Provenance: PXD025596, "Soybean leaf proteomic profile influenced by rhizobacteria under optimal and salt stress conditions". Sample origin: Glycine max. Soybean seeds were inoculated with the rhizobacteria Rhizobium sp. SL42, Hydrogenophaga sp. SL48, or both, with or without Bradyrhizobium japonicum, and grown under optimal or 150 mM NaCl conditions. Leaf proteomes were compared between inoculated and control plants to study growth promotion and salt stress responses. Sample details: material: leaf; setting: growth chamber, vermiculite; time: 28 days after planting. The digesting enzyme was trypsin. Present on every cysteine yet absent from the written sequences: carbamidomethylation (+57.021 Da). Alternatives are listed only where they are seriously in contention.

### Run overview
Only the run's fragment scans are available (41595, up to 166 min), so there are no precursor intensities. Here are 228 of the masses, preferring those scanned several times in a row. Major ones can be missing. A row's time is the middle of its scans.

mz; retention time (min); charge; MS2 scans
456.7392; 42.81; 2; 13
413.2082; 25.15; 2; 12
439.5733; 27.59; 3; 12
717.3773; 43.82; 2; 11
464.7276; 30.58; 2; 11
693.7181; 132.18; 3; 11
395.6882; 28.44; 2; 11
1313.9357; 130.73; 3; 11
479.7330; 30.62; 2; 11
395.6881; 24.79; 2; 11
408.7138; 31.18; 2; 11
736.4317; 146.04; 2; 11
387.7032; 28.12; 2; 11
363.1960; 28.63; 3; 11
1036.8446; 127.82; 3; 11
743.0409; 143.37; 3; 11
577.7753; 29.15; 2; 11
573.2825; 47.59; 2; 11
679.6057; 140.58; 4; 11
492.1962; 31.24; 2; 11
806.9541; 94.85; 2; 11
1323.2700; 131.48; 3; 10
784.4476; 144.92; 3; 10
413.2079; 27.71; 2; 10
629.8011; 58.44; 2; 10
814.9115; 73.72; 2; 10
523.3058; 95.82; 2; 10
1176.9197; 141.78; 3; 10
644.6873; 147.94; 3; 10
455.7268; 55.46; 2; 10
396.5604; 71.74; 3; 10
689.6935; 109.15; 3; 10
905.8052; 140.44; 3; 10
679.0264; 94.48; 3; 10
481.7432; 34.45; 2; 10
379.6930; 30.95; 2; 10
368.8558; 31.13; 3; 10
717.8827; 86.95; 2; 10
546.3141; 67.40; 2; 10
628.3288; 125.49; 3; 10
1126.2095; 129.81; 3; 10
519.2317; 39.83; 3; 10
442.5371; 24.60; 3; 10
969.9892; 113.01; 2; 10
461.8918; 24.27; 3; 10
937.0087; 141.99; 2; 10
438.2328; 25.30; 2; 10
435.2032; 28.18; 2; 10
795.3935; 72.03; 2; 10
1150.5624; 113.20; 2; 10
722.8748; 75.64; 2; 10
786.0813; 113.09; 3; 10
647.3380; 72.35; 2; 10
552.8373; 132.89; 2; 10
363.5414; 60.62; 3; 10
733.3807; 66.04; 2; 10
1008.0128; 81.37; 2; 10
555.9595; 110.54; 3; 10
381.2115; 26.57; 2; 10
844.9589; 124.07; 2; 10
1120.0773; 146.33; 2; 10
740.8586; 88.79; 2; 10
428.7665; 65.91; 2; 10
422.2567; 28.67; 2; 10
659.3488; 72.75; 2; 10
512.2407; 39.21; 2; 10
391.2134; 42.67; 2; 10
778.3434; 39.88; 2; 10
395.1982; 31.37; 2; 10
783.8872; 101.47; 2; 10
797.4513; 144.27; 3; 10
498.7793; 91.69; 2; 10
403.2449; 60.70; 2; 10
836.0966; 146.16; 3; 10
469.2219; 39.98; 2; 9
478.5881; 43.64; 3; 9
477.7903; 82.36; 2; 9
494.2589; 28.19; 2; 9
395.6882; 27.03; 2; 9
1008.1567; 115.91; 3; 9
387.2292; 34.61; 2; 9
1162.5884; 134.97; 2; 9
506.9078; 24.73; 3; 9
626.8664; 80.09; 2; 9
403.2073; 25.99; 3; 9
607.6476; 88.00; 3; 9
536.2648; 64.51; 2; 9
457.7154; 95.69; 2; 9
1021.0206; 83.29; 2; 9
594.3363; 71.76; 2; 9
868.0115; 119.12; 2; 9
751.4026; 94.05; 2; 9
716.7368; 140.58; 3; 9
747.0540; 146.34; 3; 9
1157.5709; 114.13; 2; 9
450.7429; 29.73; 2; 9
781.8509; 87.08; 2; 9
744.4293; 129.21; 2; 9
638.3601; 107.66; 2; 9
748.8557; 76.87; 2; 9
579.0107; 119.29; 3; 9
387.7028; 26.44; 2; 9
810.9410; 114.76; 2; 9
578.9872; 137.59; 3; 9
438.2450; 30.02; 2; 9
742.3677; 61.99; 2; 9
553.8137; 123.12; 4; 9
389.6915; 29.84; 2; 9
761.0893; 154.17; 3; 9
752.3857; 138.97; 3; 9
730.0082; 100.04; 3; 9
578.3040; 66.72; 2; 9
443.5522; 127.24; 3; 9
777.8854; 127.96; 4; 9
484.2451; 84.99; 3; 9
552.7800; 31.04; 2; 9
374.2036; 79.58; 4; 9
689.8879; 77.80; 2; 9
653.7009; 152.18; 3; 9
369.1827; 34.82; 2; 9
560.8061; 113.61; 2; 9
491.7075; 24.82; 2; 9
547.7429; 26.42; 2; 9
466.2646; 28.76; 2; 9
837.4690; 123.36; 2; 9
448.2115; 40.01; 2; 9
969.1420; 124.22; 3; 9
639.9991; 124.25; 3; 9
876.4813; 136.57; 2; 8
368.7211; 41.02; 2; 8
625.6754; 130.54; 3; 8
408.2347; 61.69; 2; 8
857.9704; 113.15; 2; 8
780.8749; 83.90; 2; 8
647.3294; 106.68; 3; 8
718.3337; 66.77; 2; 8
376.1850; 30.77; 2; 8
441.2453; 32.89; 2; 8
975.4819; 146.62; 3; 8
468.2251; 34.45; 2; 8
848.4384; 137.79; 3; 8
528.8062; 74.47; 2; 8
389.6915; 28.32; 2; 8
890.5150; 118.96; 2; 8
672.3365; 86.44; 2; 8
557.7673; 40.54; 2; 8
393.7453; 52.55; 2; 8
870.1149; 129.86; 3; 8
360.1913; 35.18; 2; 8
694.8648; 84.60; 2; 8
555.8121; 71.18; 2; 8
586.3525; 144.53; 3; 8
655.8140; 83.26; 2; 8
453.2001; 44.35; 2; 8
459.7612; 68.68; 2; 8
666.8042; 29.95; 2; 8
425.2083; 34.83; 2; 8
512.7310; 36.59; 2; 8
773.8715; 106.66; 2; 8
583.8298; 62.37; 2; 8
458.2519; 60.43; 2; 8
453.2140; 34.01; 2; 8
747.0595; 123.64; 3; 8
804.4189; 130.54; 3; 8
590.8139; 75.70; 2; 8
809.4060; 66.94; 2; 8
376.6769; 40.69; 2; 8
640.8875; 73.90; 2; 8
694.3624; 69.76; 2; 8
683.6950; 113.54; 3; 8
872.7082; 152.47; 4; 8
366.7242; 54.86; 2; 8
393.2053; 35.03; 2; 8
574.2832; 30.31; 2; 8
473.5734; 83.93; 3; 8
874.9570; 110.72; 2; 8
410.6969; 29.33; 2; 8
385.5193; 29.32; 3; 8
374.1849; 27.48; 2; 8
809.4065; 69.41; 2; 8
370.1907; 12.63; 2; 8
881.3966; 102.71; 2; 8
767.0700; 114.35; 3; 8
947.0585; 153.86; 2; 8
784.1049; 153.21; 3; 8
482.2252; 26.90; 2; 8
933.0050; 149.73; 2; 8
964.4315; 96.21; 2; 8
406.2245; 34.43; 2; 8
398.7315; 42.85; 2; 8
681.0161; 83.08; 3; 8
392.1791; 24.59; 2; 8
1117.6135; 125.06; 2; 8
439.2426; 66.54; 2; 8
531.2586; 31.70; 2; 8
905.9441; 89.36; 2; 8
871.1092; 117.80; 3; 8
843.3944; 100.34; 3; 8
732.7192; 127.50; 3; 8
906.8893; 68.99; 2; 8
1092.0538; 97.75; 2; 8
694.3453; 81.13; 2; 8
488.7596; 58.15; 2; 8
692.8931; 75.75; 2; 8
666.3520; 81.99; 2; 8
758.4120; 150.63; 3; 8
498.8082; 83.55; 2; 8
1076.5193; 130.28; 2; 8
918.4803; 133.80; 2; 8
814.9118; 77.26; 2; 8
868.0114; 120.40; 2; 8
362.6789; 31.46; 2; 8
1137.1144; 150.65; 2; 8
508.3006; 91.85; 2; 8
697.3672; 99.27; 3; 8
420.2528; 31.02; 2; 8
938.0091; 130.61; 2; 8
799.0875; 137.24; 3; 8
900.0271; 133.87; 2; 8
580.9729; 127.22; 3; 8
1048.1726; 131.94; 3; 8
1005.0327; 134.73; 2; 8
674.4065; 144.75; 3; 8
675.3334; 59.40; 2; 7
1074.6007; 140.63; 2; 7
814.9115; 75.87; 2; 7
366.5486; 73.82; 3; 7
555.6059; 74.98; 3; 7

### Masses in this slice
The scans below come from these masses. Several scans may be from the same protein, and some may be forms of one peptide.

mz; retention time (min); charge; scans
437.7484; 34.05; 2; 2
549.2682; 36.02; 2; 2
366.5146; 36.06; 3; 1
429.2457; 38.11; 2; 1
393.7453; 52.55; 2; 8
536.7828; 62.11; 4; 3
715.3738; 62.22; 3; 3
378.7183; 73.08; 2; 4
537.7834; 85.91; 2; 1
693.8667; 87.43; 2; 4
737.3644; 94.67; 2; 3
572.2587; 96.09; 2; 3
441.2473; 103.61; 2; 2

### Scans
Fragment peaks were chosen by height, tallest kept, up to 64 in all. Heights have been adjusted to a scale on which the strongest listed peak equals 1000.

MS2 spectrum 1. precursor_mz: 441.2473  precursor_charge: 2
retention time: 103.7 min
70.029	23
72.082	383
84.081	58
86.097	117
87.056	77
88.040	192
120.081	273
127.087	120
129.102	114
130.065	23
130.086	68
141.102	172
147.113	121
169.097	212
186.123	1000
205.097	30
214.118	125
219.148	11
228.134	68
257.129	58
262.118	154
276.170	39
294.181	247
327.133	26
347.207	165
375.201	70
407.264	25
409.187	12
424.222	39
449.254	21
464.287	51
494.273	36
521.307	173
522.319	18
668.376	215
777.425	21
Putative peptide: NVFGGLFK - almost certain
Fragment annotation:
  147.113 y1
  294.181 y2
  407.264 y3
  464.287 y4
  521.307 y5
  668.376 y6
  214.118 b2
  129.102 y1-18
  130.086 y1-17
  276.170 y2-18
  87.056 a1
  186.123 a2
  205.097 int. FG
  228.134 int. GGL
  262.118 int. FGG
  375.201 int. FGGL
  72.082 immonium V
  84.081 immonium K-17
  86.097 immonium L/I
  120.081 immonium F

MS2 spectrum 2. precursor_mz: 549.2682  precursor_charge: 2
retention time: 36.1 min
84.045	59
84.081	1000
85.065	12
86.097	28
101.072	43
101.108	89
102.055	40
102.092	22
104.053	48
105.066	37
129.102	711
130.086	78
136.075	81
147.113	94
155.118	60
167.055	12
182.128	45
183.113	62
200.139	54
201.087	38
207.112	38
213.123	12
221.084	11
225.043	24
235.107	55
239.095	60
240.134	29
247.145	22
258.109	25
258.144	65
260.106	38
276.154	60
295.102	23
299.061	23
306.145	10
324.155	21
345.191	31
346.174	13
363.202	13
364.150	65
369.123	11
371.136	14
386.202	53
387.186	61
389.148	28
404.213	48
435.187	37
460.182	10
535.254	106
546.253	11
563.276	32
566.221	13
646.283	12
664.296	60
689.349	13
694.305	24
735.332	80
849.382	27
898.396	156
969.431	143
Putative peptide: KAYAEMQEK - almost certain
Fragment annotation:
  147.113 y1
  276.154 y2
  404.213 y3
  535.254 y4
  664.296 y5
  735.332 y6
  898.396 y7
  969.431 y8
  200.139 b2
  363.202 b3
  563.276 b5
  129.102 y1-18
  130.086 y1-17
  258.144 y2-18
  386.202 y3-18
  387.186 y3-17
  646.283 y5-18
  182.128 b2-18
  183.113 b2-17
  345.191 b3-18
  346.174 b3-17
  546.253 b5-17
  101.108 a1
  306.145 int. AYA
  364.150 int. YAE
  371.136 int. EMQ-18
  389.148 int. EMQ
  435.187 int. AYAE
  460.182 int. AEMQ
  84.045 immonium E-18
  84.081 immonium K-17
  101.072 immonium Q
  102.055 immonium E
  104.053 immonium M
  136.075 immonium Y

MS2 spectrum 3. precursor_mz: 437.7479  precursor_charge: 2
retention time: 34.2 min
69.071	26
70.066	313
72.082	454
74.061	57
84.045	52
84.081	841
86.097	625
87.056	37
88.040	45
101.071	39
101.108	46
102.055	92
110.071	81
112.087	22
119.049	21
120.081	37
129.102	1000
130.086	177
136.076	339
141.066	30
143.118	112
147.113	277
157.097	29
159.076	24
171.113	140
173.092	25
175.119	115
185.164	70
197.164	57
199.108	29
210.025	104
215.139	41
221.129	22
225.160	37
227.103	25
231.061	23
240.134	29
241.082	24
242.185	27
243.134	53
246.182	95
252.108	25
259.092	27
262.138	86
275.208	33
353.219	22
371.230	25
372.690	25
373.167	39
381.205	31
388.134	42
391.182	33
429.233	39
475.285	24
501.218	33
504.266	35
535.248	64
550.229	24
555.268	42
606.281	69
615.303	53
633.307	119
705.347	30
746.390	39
Putative peptide: LKEIEDK - highly likely
Fragment annotation:
  147.113 y1
  262.138 y2
  391.182 y3
  504.266 y4
  633.307 y5
  381.205 y6^2
  242.185 b2
  371.230 b3
  129.102 y1-18
  130.086 y1-17
  373.167 y3-18
  615.303 y5-18
  372.690 y6-17^2
  225.160 b2-17
  353.219 b3-18
  429.233 precursor-17^2
  84.045 immonium E-18
  84.081 immonium K-17
  86.097 immonium L/I
  88.040 immonium D
  101.108 immonium K
  102.055 immonium E

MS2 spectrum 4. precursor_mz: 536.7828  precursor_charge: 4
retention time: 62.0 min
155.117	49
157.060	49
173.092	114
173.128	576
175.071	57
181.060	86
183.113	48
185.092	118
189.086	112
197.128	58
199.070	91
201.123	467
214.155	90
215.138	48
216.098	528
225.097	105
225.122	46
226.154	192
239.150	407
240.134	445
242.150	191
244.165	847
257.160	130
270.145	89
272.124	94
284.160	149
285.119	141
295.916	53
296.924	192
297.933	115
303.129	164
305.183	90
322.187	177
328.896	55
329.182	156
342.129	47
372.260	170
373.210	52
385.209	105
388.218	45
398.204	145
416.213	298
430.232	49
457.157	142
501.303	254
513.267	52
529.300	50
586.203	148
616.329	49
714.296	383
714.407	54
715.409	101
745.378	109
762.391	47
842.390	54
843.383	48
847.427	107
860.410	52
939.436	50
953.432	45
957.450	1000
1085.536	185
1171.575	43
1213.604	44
Putative peptide: LSSQITTSIQKPDEDEKPK - almost certain
Fragment annotation:
  244.165 y2
  372.260 y3
  501.303 y4
  616.329 y5
  745.378 y6
  957.450 y8
  1213.604 y10
  201.123 b2
  416.213 b4
  529.300 b5
  226.154 y2-18
  242.150 y4-18^2
  842.390 y7-18
  939.436 y8-18
  183.113 b2-18
  270.145 b3-18
  398.204 b4-18
  173.128 a2
  388.218 a4
  157.060 int. SS-18
  175.071 int. SS
  189.086 int. TS
  197.128 int. IT-18
  215.138 int. IT
  216.098 int. SQ
  257.160 int. QK
  285.119 int. SSQ-18
  303.129 int. SSQ
  329.182 int. SQI
  342.129 int. PDE
  430.232 int. SQIT
  457.157 int. PDED
  586.203 int. PDEDE
  714.296 int. PDEDEK

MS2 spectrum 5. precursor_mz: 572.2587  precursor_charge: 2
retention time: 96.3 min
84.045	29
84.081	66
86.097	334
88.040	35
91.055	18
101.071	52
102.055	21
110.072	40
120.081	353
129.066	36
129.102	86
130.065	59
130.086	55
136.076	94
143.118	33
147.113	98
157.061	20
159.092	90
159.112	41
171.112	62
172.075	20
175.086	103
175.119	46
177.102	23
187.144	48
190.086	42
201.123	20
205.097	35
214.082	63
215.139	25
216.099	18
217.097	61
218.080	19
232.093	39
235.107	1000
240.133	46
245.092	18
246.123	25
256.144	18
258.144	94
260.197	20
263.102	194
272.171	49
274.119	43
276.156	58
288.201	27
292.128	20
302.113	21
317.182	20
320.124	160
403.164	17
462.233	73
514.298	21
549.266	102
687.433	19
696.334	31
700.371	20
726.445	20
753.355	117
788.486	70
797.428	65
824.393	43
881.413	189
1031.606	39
Putative peptide: DFGAGFSWEK - almost certain
Fragment annotation:
  147.113 y1
  276.156 y2
  462.233 y3
  549.266 y4
  696.334 y5
  753.355 y6
  824.393 y7
  881.413 y8
  263.102 b2
  320.124 b3
  129.102 y1-18
  130.086 y1-17
  258.144 y2-18
  245.092 b2-18
  302.113 b3-18
  88.040 a1
  235.107 a2
  292.128 a3
  101.071 int. GA-28
  129.066 int. GA
  177.102 int. FG-28
  205.097 int. FG
  246.123 int. SW-28
  274.119 int. SW
  403.164 int. SWE
  84.045 immonium E-18
  84.081 immonium K-17
  102.055 immonium E
  120.081 immonium F
  159.092 immonium W

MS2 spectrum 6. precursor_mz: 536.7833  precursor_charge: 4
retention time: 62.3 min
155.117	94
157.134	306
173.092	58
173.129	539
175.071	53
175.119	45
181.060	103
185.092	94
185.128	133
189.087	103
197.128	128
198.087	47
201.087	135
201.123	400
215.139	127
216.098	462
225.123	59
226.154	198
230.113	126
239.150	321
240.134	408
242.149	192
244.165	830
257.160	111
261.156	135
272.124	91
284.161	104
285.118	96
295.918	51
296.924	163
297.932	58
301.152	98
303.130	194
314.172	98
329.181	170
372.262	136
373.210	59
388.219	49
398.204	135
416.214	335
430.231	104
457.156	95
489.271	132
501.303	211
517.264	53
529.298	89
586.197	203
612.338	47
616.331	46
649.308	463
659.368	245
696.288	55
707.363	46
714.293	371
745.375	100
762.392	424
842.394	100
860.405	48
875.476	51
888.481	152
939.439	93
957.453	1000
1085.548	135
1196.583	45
The same precursor as scan 4 and at about the same time. Shared peaks include that scan's b4, b5, y2, y3, y4, y5, y6 and y8.
Putative peptide: LSSQITTSIQKPDEDEKPK - almost certain
Fragment annotation:
  244.165 y2
  372.262 y3
  501.303 y4
  616.331 y5
  745.375 y6
  860.405 y7
  957.453 y8
  1085.548 y9
  707.363 y12^2
  201.123 b2
  416.214 b4
  529.298 b5
  226.154 y2-18
  242.149 y4-18^2
  842.394 y7-18
  939.439 y8-18
  1196.583 y10-17
  398.204 b4-18
  612.338 b6-18
  173.129 a2
  388.219 a4
  285.118 int. SSQ-18
  303.130 int. SSQ
  329.181 int. SQI
  430.231 int. SQIT
  457.156 int. PDED
  586.197 int. PDEDE
  714.293 int. PDEDEK

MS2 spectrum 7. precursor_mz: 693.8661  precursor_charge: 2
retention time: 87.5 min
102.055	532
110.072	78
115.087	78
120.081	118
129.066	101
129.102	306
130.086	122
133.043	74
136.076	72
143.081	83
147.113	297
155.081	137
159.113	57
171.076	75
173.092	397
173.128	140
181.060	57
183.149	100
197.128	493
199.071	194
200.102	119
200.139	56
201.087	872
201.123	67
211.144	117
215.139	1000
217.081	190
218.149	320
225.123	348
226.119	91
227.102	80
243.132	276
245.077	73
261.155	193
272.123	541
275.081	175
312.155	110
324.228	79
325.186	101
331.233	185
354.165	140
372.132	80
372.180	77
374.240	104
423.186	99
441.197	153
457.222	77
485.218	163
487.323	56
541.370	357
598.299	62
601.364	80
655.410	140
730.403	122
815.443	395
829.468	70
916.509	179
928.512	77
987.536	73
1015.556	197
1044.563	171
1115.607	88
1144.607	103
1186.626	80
Putative peptide: AEAAGASVENLLNK - almost certain
Fragment annotation:
  147.113 y1
  261.155 y2
  374.240 y3
  487.323 y4
  601.364 y5
  730.403 y6
  829.468 y7
  916.509 y8
  987.536 y9
  1044.563 y10
  1115.607 y11
  1186.626 y12
  201.087 b2
  272.123 b3
  129.102 y1-18
  130.086 y1-17
  173.092 a2
  200.102 int. AAG
  102.055 immonium E
Likely co-fragmented peptide: ELESICNPIIAK, 2+, precursor 693.87. Ions: y2 218.149, b2 243.132, y3 331.233, y5 541.370, y6 655.410, y7 815.443, y9 1015.556, y10 1144.607

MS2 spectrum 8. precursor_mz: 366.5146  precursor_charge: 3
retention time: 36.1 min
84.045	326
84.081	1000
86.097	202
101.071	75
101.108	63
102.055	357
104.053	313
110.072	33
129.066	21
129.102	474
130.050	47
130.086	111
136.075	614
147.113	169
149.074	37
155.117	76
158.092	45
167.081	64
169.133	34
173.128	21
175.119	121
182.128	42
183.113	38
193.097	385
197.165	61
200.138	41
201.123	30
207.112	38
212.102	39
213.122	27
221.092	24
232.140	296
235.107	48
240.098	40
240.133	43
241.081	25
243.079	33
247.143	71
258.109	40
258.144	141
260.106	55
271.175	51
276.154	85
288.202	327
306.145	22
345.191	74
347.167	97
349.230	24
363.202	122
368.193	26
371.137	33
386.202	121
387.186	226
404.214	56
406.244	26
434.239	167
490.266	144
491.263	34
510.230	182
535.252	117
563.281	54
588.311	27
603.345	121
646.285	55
Same neutral mass as scan 2, at another charge and at about the same time. Shared peaks include scan 2's b2, b3, b5, y1, y2, y3 and y4.
Putative peptide: KAYAEMQEK - almost certain
Fragment annotation:
  147.113 y1
  276.154 y2
  404.214 y3
  535.252 y4
  200.138 b2
  363.202 b3
  434.239 b4
  563.281 b5
  129.102 y1-18
  130.086 y1-17
  258.144 y2-18
  386.202 y3-18
  387.186 y3-17
  646.285 y5-18
  182.128 b2-18
  183.113 b2-17
  345.191 b3-18
  101.108 a1
  406.244 a4
  306.145 int. AYA
  84.045 immonium E-18
  84.081 immonium K-17
  101.071 immonium Q
  102.055 immonium E
  104.053 immonium M
  136.075 immonium Y

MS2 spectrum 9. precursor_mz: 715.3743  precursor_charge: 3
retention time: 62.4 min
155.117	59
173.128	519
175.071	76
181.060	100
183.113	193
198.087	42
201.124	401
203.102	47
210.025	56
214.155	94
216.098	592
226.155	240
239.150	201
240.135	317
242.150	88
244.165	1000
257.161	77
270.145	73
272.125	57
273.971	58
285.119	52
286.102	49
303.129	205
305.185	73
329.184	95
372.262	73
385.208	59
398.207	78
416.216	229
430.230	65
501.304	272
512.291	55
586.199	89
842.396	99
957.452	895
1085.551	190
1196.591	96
The same neutral mass as scan 4, at another charge and at about the same time. Recurring here: scan 4's b2, b4, y2, y3, y4 and y8.
Putative peptide: LSSQITTSIQKPDEDEKPK - highly likely
Fragment annotation:
  244.165 y2
  372.262 y3
  501.304 y4
  957.452 y8
  1085.551 y9
  201.124 b2
  416.216 b4
  226.155 y2-18
  242.150 y4-18^2
  842.396 y7-18
  1196.591 y10-17
  183.113 b2-18
  270.145 b3-18
  398.207 b4-18
  173.128 a2
  175.071 int. SS
  198.087 int. SQ-18
  203.102 int. TT
  216.098 int. SQ
  257.161 int. QK
  285.119 int. SSQ-18
  303.129 int. SSQ
  329.184 int. SQI
  430.230 int. SQIT
  586.199 int. PDEDE

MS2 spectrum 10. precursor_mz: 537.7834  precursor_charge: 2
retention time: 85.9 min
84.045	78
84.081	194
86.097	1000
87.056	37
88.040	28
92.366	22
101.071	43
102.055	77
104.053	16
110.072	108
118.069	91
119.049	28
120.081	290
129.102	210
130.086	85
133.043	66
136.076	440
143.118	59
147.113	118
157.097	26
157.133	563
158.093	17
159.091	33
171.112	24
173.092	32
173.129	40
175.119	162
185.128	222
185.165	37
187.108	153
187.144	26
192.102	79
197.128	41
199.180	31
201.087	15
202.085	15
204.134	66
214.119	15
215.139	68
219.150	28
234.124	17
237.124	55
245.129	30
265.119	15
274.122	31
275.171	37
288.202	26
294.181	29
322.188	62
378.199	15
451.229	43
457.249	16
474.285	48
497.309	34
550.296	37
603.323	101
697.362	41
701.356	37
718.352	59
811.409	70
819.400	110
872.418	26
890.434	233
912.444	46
Putative peptide: AIATDEWLR - about even; alternatively ALATDEWLR - about even
Fragment annotation under the best match:
  175.119 y1
  288.202 y2
  474.285 y3
  603.323 y4
  718.352 y5
  819.400 y6
  890.434 y7
  185.128 b2
  158.093 y1-17
  872.418 y7-18
  157.133 a2
  173.092 int. AT
  84.045 immonium E-18
  86.097 immonium L/I
  88.040 immonium D
  102.055 immonium E
  159.091 immonium W

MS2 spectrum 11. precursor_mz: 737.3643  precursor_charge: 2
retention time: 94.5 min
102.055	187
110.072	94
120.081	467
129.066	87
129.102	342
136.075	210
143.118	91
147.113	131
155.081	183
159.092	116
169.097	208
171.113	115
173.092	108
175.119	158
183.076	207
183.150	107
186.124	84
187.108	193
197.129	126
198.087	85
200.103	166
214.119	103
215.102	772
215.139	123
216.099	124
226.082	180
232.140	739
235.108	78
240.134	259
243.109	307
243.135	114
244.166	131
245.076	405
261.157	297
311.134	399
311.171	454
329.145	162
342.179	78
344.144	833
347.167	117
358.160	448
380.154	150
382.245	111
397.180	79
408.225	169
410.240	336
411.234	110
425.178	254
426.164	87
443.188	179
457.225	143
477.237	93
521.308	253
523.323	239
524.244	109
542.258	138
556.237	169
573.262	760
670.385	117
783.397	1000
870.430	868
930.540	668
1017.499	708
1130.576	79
Putative peptide: VDELFSPIPEDGR - almost certain
Fragment annotation:
  175.119 y1
  232.140 y2
  347.167 y3
  573.262 y5
  783.397 y7
  870.430 y8
  1017.499 y9
  1130.576 y10
  215.102 b2
  344.144 b3
  457.225 b4
  556.237 y5-17
  187.108 a2
  215.139 int. EL-28
  235.108 int. FS
  243.135 int. EL
  245.076 int. DE
  261.157 int. LF
  358.160 int. DEL
  477.237 int. ELFS
  102.055 immonium E
  120.081 immonium F

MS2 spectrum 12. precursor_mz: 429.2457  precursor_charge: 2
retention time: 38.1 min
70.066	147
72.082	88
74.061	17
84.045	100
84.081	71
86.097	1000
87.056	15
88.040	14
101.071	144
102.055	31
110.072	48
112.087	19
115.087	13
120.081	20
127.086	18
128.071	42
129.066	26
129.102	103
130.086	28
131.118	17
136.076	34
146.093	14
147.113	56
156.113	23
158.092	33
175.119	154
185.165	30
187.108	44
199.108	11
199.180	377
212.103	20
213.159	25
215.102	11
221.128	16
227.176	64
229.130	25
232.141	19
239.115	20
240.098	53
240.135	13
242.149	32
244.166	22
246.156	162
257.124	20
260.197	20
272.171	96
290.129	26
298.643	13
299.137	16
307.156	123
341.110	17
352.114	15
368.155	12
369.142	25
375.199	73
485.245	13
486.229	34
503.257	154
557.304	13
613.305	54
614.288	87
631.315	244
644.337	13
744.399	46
Putative peptide: LLQQEAR - almost certain
Fragment annotation:
  175.119 y1
  246.156 y2
  375.199 y3
  503.257 y4
  631.315 y5
  744.399 y6
  227.176 b2
  158.092 y1-17
  229.130 y2-17
  485.245 y4-18
  486.229 y4-17
  613.305 y5-18
  614.288 y5-17
  307.156 y5-18^2
  199.180 a2
  242.149 int. LQ
  257.124 int. QQ
  84.045 immonium E-18
  86.097 immonium L/I
  101.071 immonium Q
  102.055 immonium E
  112.087 immonium R-17

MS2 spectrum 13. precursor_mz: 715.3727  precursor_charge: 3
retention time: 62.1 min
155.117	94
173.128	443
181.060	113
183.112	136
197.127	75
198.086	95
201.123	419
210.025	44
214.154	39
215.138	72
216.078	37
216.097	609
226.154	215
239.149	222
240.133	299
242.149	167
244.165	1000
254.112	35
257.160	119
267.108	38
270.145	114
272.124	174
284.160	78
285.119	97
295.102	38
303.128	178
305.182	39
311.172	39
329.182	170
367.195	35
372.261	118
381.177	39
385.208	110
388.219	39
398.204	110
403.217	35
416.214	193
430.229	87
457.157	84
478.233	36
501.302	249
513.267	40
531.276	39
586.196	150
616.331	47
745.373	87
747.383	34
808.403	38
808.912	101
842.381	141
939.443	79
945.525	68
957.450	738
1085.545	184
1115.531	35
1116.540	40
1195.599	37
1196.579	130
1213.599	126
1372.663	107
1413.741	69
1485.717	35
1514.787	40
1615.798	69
Same precursor as scan 9 and at about the same time. The peaks in common include that scan's b2, b4, y2, y3, y4, y8 and y9.
Putative peptide: LSSQITTSIQKPDEDEKPK - almost certain
Fragment annotation:
  244.165 y2
  372.261 y3
  501.302 y4
  616.331 y5
  745.373 y6
  957.450 y8
  1085.545 y9
  1213.599 y10
  1413.741 y12
  1514.787 y13
  1615.798 y14
  808.403 y14^2
  201.123 b2
  416.214 b4
  226.154 y2-18
  242.149 y4-18^2
  842.381 y7-18
  939.443 y8-18
  1195.599 y10-18
  1196.579 y10-17
  183.112 b2-18
  270.145 b3-18
  398.204 b4-18
  173.128 a2
  388.219 a4
  197.127 int. IT-18
  198.086 int. SQ-18
  215.138 int. IT
  216.097 int. SQ
  257.160 int. QK
  285.119 int. SSQ-18
  303.128 int. SSQ
  311.172 int. SQI-18
  329.182 int. SQI
  403.217 int. ITTS
  430.229 int. SQIT
  457.157 int. PDED
  586.196 int. PDEDE

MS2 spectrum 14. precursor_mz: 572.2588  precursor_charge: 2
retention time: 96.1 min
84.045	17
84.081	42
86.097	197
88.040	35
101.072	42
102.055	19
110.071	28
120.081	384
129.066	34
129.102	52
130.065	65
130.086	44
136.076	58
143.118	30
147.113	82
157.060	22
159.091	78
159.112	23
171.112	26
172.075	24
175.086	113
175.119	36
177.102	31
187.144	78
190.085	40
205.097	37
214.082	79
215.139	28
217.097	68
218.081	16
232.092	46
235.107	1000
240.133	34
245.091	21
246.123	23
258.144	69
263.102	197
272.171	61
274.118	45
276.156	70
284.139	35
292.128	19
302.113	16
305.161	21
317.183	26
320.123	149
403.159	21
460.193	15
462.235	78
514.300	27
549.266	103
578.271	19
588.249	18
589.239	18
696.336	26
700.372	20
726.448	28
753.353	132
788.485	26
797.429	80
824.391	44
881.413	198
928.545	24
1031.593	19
The same precursor as scan 5 and at about the same time. The peaks in common include that scan's y1, y2, y3, y4, y5, y6, y7 and y8.
Putative peptide: DFGAGFSWEK - almost certain
Fragment annotation:
  147.113 y1
  276.156 y2
  462.235 y3
  549.266 y4
  696.336 y5
  753.353 y6
  824.391 y7
  881.413 y8
  263.102 b2
  320.123 b3
  129.102 y1-18
  130.086 y1-17
  258.144 y2-18
  245.091 b2-18
  302.113 b3-18
  88.040 a1
  235.107 a2
  292.128 a3
  101.072 int. GA-28
  129.066 int. GA
  177.102 int. FG-28
  205.097 int. FG
  246.123 int. SW-28
  274.118 int. SW
  403.159 int. SWE
  84.045 immonium E-18
  84.081 immonium K-17
  102.055 immonium E
  120.081 immonium F
  159.091 immonium W

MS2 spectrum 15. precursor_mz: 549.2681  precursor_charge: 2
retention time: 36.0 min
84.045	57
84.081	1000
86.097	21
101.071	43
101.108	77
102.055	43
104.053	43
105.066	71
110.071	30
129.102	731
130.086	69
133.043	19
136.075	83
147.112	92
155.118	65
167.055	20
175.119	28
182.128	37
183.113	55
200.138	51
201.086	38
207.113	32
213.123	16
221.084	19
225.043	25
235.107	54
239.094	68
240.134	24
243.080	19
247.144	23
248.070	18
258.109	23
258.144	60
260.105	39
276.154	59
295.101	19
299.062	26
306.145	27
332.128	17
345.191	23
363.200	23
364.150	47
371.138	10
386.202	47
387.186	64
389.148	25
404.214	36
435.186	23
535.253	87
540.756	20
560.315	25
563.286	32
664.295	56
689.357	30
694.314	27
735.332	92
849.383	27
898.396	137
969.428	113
The same precursor as scan 2 and at about the same time. Shared peaks include that scan's y1, y2, y3, y4, y5, y6, y7 and y8.
Putative peptide: KAYAEMQEK - almost certain
Fragment annotation:
  147.112 y1
  276.154 y2
  404.214 y3
  535.253 y4
  664.295 y5
  735.332 y6
  898.396 y7
  969.428 y8
  200.138 b2
  363.200 b3
  563.286 b5
  694.314 b6
  129.102 y1-18
  130.086 y1-17
  258.144 y2-18
  386.202 y3-18
  387.186 y3-17
  182.128 b2-18
  183.113 b2-17
  345.191 b3-18
  101.108 a1
  540.756 precursor-17^2
  306.145 int. AYA
  332.128 int. AEM
  364.150 int. YAE
  371.138 int. EMQ-18
  389.148 int. EMQ
  435.186 int. AYAE
  84.045 immonium E-18
  84.081 immonium K-17
  101.071 immonium Q
  102.055 immonium E
  104.053 immonium M
  136.075 immonium Y

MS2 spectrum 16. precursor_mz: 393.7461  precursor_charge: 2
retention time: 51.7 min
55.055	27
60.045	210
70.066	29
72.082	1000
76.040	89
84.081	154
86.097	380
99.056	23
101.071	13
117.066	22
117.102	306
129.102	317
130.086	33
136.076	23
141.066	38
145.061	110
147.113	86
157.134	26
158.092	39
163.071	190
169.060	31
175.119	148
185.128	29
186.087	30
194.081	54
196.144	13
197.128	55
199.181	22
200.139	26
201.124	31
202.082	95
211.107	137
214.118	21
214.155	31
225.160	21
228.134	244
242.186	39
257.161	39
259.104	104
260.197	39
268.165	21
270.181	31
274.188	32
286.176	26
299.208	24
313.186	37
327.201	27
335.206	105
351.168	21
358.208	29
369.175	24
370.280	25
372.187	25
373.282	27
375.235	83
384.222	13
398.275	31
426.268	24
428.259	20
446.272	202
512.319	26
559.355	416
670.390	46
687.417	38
Putative peptide: VQLATVR - almost certain
Fragment annotation:
  175.119 y1
  274.188 y2
  375.235 y3
  446.272 y4
  559.355 y5
  687.417 y6
  228.134 b2
  158.092 y1-17
  257.161 y2-17
  358.208 y3-17
  428.259 y4-18
  670.390 y6-17
  335.206 y6-18^2
  211.107 b2-17
  200.139 a2
  157.134 int. LA-28
  185.128 int. LA
  201.124 int. TV
  268.165 int. LAT-18
  286.176 int. LAT
  313.186 int. QLA
  72.082 immonium V
  86.097 immonium L/I
  101.071 immonium Q

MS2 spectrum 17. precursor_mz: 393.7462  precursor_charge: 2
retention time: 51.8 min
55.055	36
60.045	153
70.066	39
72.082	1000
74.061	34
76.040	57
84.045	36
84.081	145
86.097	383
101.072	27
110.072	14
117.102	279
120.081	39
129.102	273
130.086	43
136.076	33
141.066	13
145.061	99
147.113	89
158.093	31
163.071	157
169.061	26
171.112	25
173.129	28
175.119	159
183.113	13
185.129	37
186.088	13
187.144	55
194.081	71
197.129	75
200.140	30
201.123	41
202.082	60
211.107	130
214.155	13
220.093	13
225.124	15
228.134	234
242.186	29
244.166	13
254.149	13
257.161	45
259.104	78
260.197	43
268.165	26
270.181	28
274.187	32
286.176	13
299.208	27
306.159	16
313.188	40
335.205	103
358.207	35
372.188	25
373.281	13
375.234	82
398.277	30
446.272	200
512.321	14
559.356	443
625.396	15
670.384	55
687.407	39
Same precursor as scan 16 and at about the same time. Shared peaks include that scan's b2, y1, y2, y3, y4, y5 and y6.
Putative peptide: VQLATVR - almost certain
Fragment annotation:
  175.119 y1
  274.187 y2
  375.234 y3
  446.272 y4
  559.356 y5
  687.407 y6
  228.134 b2
  158.093 y1-17
  257.161 y2-17
  358.207 y3-17
  670.384 y6-17
  335.205 y6-18^2
  211.107 b2-17
  200.140 a2
  173.129 int. TV-28
  183.113 int. TV-18
  185.129 int. LA
  201.123 int. TV
  268.165 int. LAT-18
  286.176 int. LAT
  313.188 int. QLA
  72.082 immonium V
  74.061 immonium T
  84.045 immonium Q-17
  86.097 immonium L/I
  101.072 immonium Q

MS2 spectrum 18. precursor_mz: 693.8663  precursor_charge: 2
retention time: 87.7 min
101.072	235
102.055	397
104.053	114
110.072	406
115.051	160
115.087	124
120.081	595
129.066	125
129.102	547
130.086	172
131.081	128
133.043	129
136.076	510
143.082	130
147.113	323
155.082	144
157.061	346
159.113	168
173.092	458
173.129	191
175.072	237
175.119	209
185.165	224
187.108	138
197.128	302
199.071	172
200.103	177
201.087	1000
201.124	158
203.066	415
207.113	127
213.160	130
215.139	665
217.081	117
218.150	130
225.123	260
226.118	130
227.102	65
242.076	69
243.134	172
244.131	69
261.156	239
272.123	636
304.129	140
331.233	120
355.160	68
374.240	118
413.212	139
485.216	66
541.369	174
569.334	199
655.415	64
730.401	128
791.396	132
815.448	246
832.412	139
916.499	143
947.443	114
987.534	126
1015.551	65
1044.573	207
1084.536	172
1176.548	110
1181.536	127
The same precursor as scan 7 and at about the same time. Recurring here: scan 7's b3, y1, y2, y3, y6, y8, y9 and y10.
Putative peptide: AEAAGASVENLLNK - almost certain
Fragment annotation:
  147.113 y1
  261.156 y2
  374.240 y3
  730.401 y6
  916.499 y8
  987.534 y9
  1044.573 y10
  201.087 b2
  272.123 b3
  129.102 y1-18
  130.086 y1-17
  173.092 a2
  244.131 a3
  200.103 int. AAG
  102.055 immonium E

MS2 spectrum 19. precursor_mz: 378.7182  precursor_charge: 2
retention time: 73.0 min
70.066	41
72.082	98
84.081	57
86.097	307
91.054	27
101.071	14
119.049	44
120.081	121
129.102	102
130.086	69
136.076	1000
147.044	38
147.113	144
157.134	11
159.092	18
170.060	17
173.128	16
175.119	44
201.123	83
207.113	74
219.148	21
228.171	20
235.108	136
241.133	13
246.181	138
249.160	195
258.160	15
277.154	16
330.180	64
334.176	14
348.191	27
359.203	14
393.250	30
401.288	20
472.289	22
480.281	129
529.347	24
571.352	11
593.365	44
Putative peptide: unknown

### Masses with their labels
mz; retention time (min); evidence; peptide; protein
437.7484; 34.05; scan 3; LKEIEDK; -
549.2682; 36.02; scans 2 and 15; KAYAEMQEK; NAD(P)-binding domain-containing protein (I1LQL6)
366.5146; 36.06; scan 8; KAYAEMQEK; NAD(P)-binding domain-containing protein (I1LQL6)
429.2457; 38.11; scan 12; LLQQEAR; NAD(P)-binding domain-containing protein (I1LQL6)
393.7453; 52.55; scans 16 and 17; VQLATVR; NAD(P)-binding domain-containing protein (I1LQL6)
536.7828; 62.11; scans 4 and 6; LSSQITTSIQKPDEDEKPK; NAD(P)-binding domain-containing protein (I1LQL6)
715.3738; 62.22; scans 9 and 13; LSSQITTSIQKPDEDEKPK; NAD(P)-binding domain-containing protein (I1LQL6)
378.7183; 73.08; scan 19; unassigned; -
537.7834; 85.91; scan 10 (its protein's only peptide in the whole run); AIATDEWLR (I or L uncertain); NADH:ubiquinone reductase (non-electrogenic) (K7L567) (rests on one peptide)
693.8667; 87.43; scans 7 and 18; AEAAGASVENLLNK; NAD(P)-binding domain-containing protein (I1LQL6)
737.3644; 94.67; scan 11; VDELFSPIPEDGR; NAD(P)-binding domain-containing protein (I1LQL6)
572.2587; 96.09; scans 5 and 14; DFGAGFSWEK; NAD(P)-binding domain-containing protein (I1LQL6)
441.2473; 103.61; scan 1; NVFGGLFK; NAD(P)-binding domain-containing protein (I1LQL6)

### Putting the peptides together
- Scans 1, 2, 4, 5, 6, 7, 8, 9, 11, 12, 13, 14, 15, 16, 17 and 18: 8 peptides of NAD(P)-binding domain-containing protein (LOC100790239, I1LQL6). These scans cover residues 333-345, 347-355, 386-392, 404-417, 420-455 and 497-504 of its 513 residues.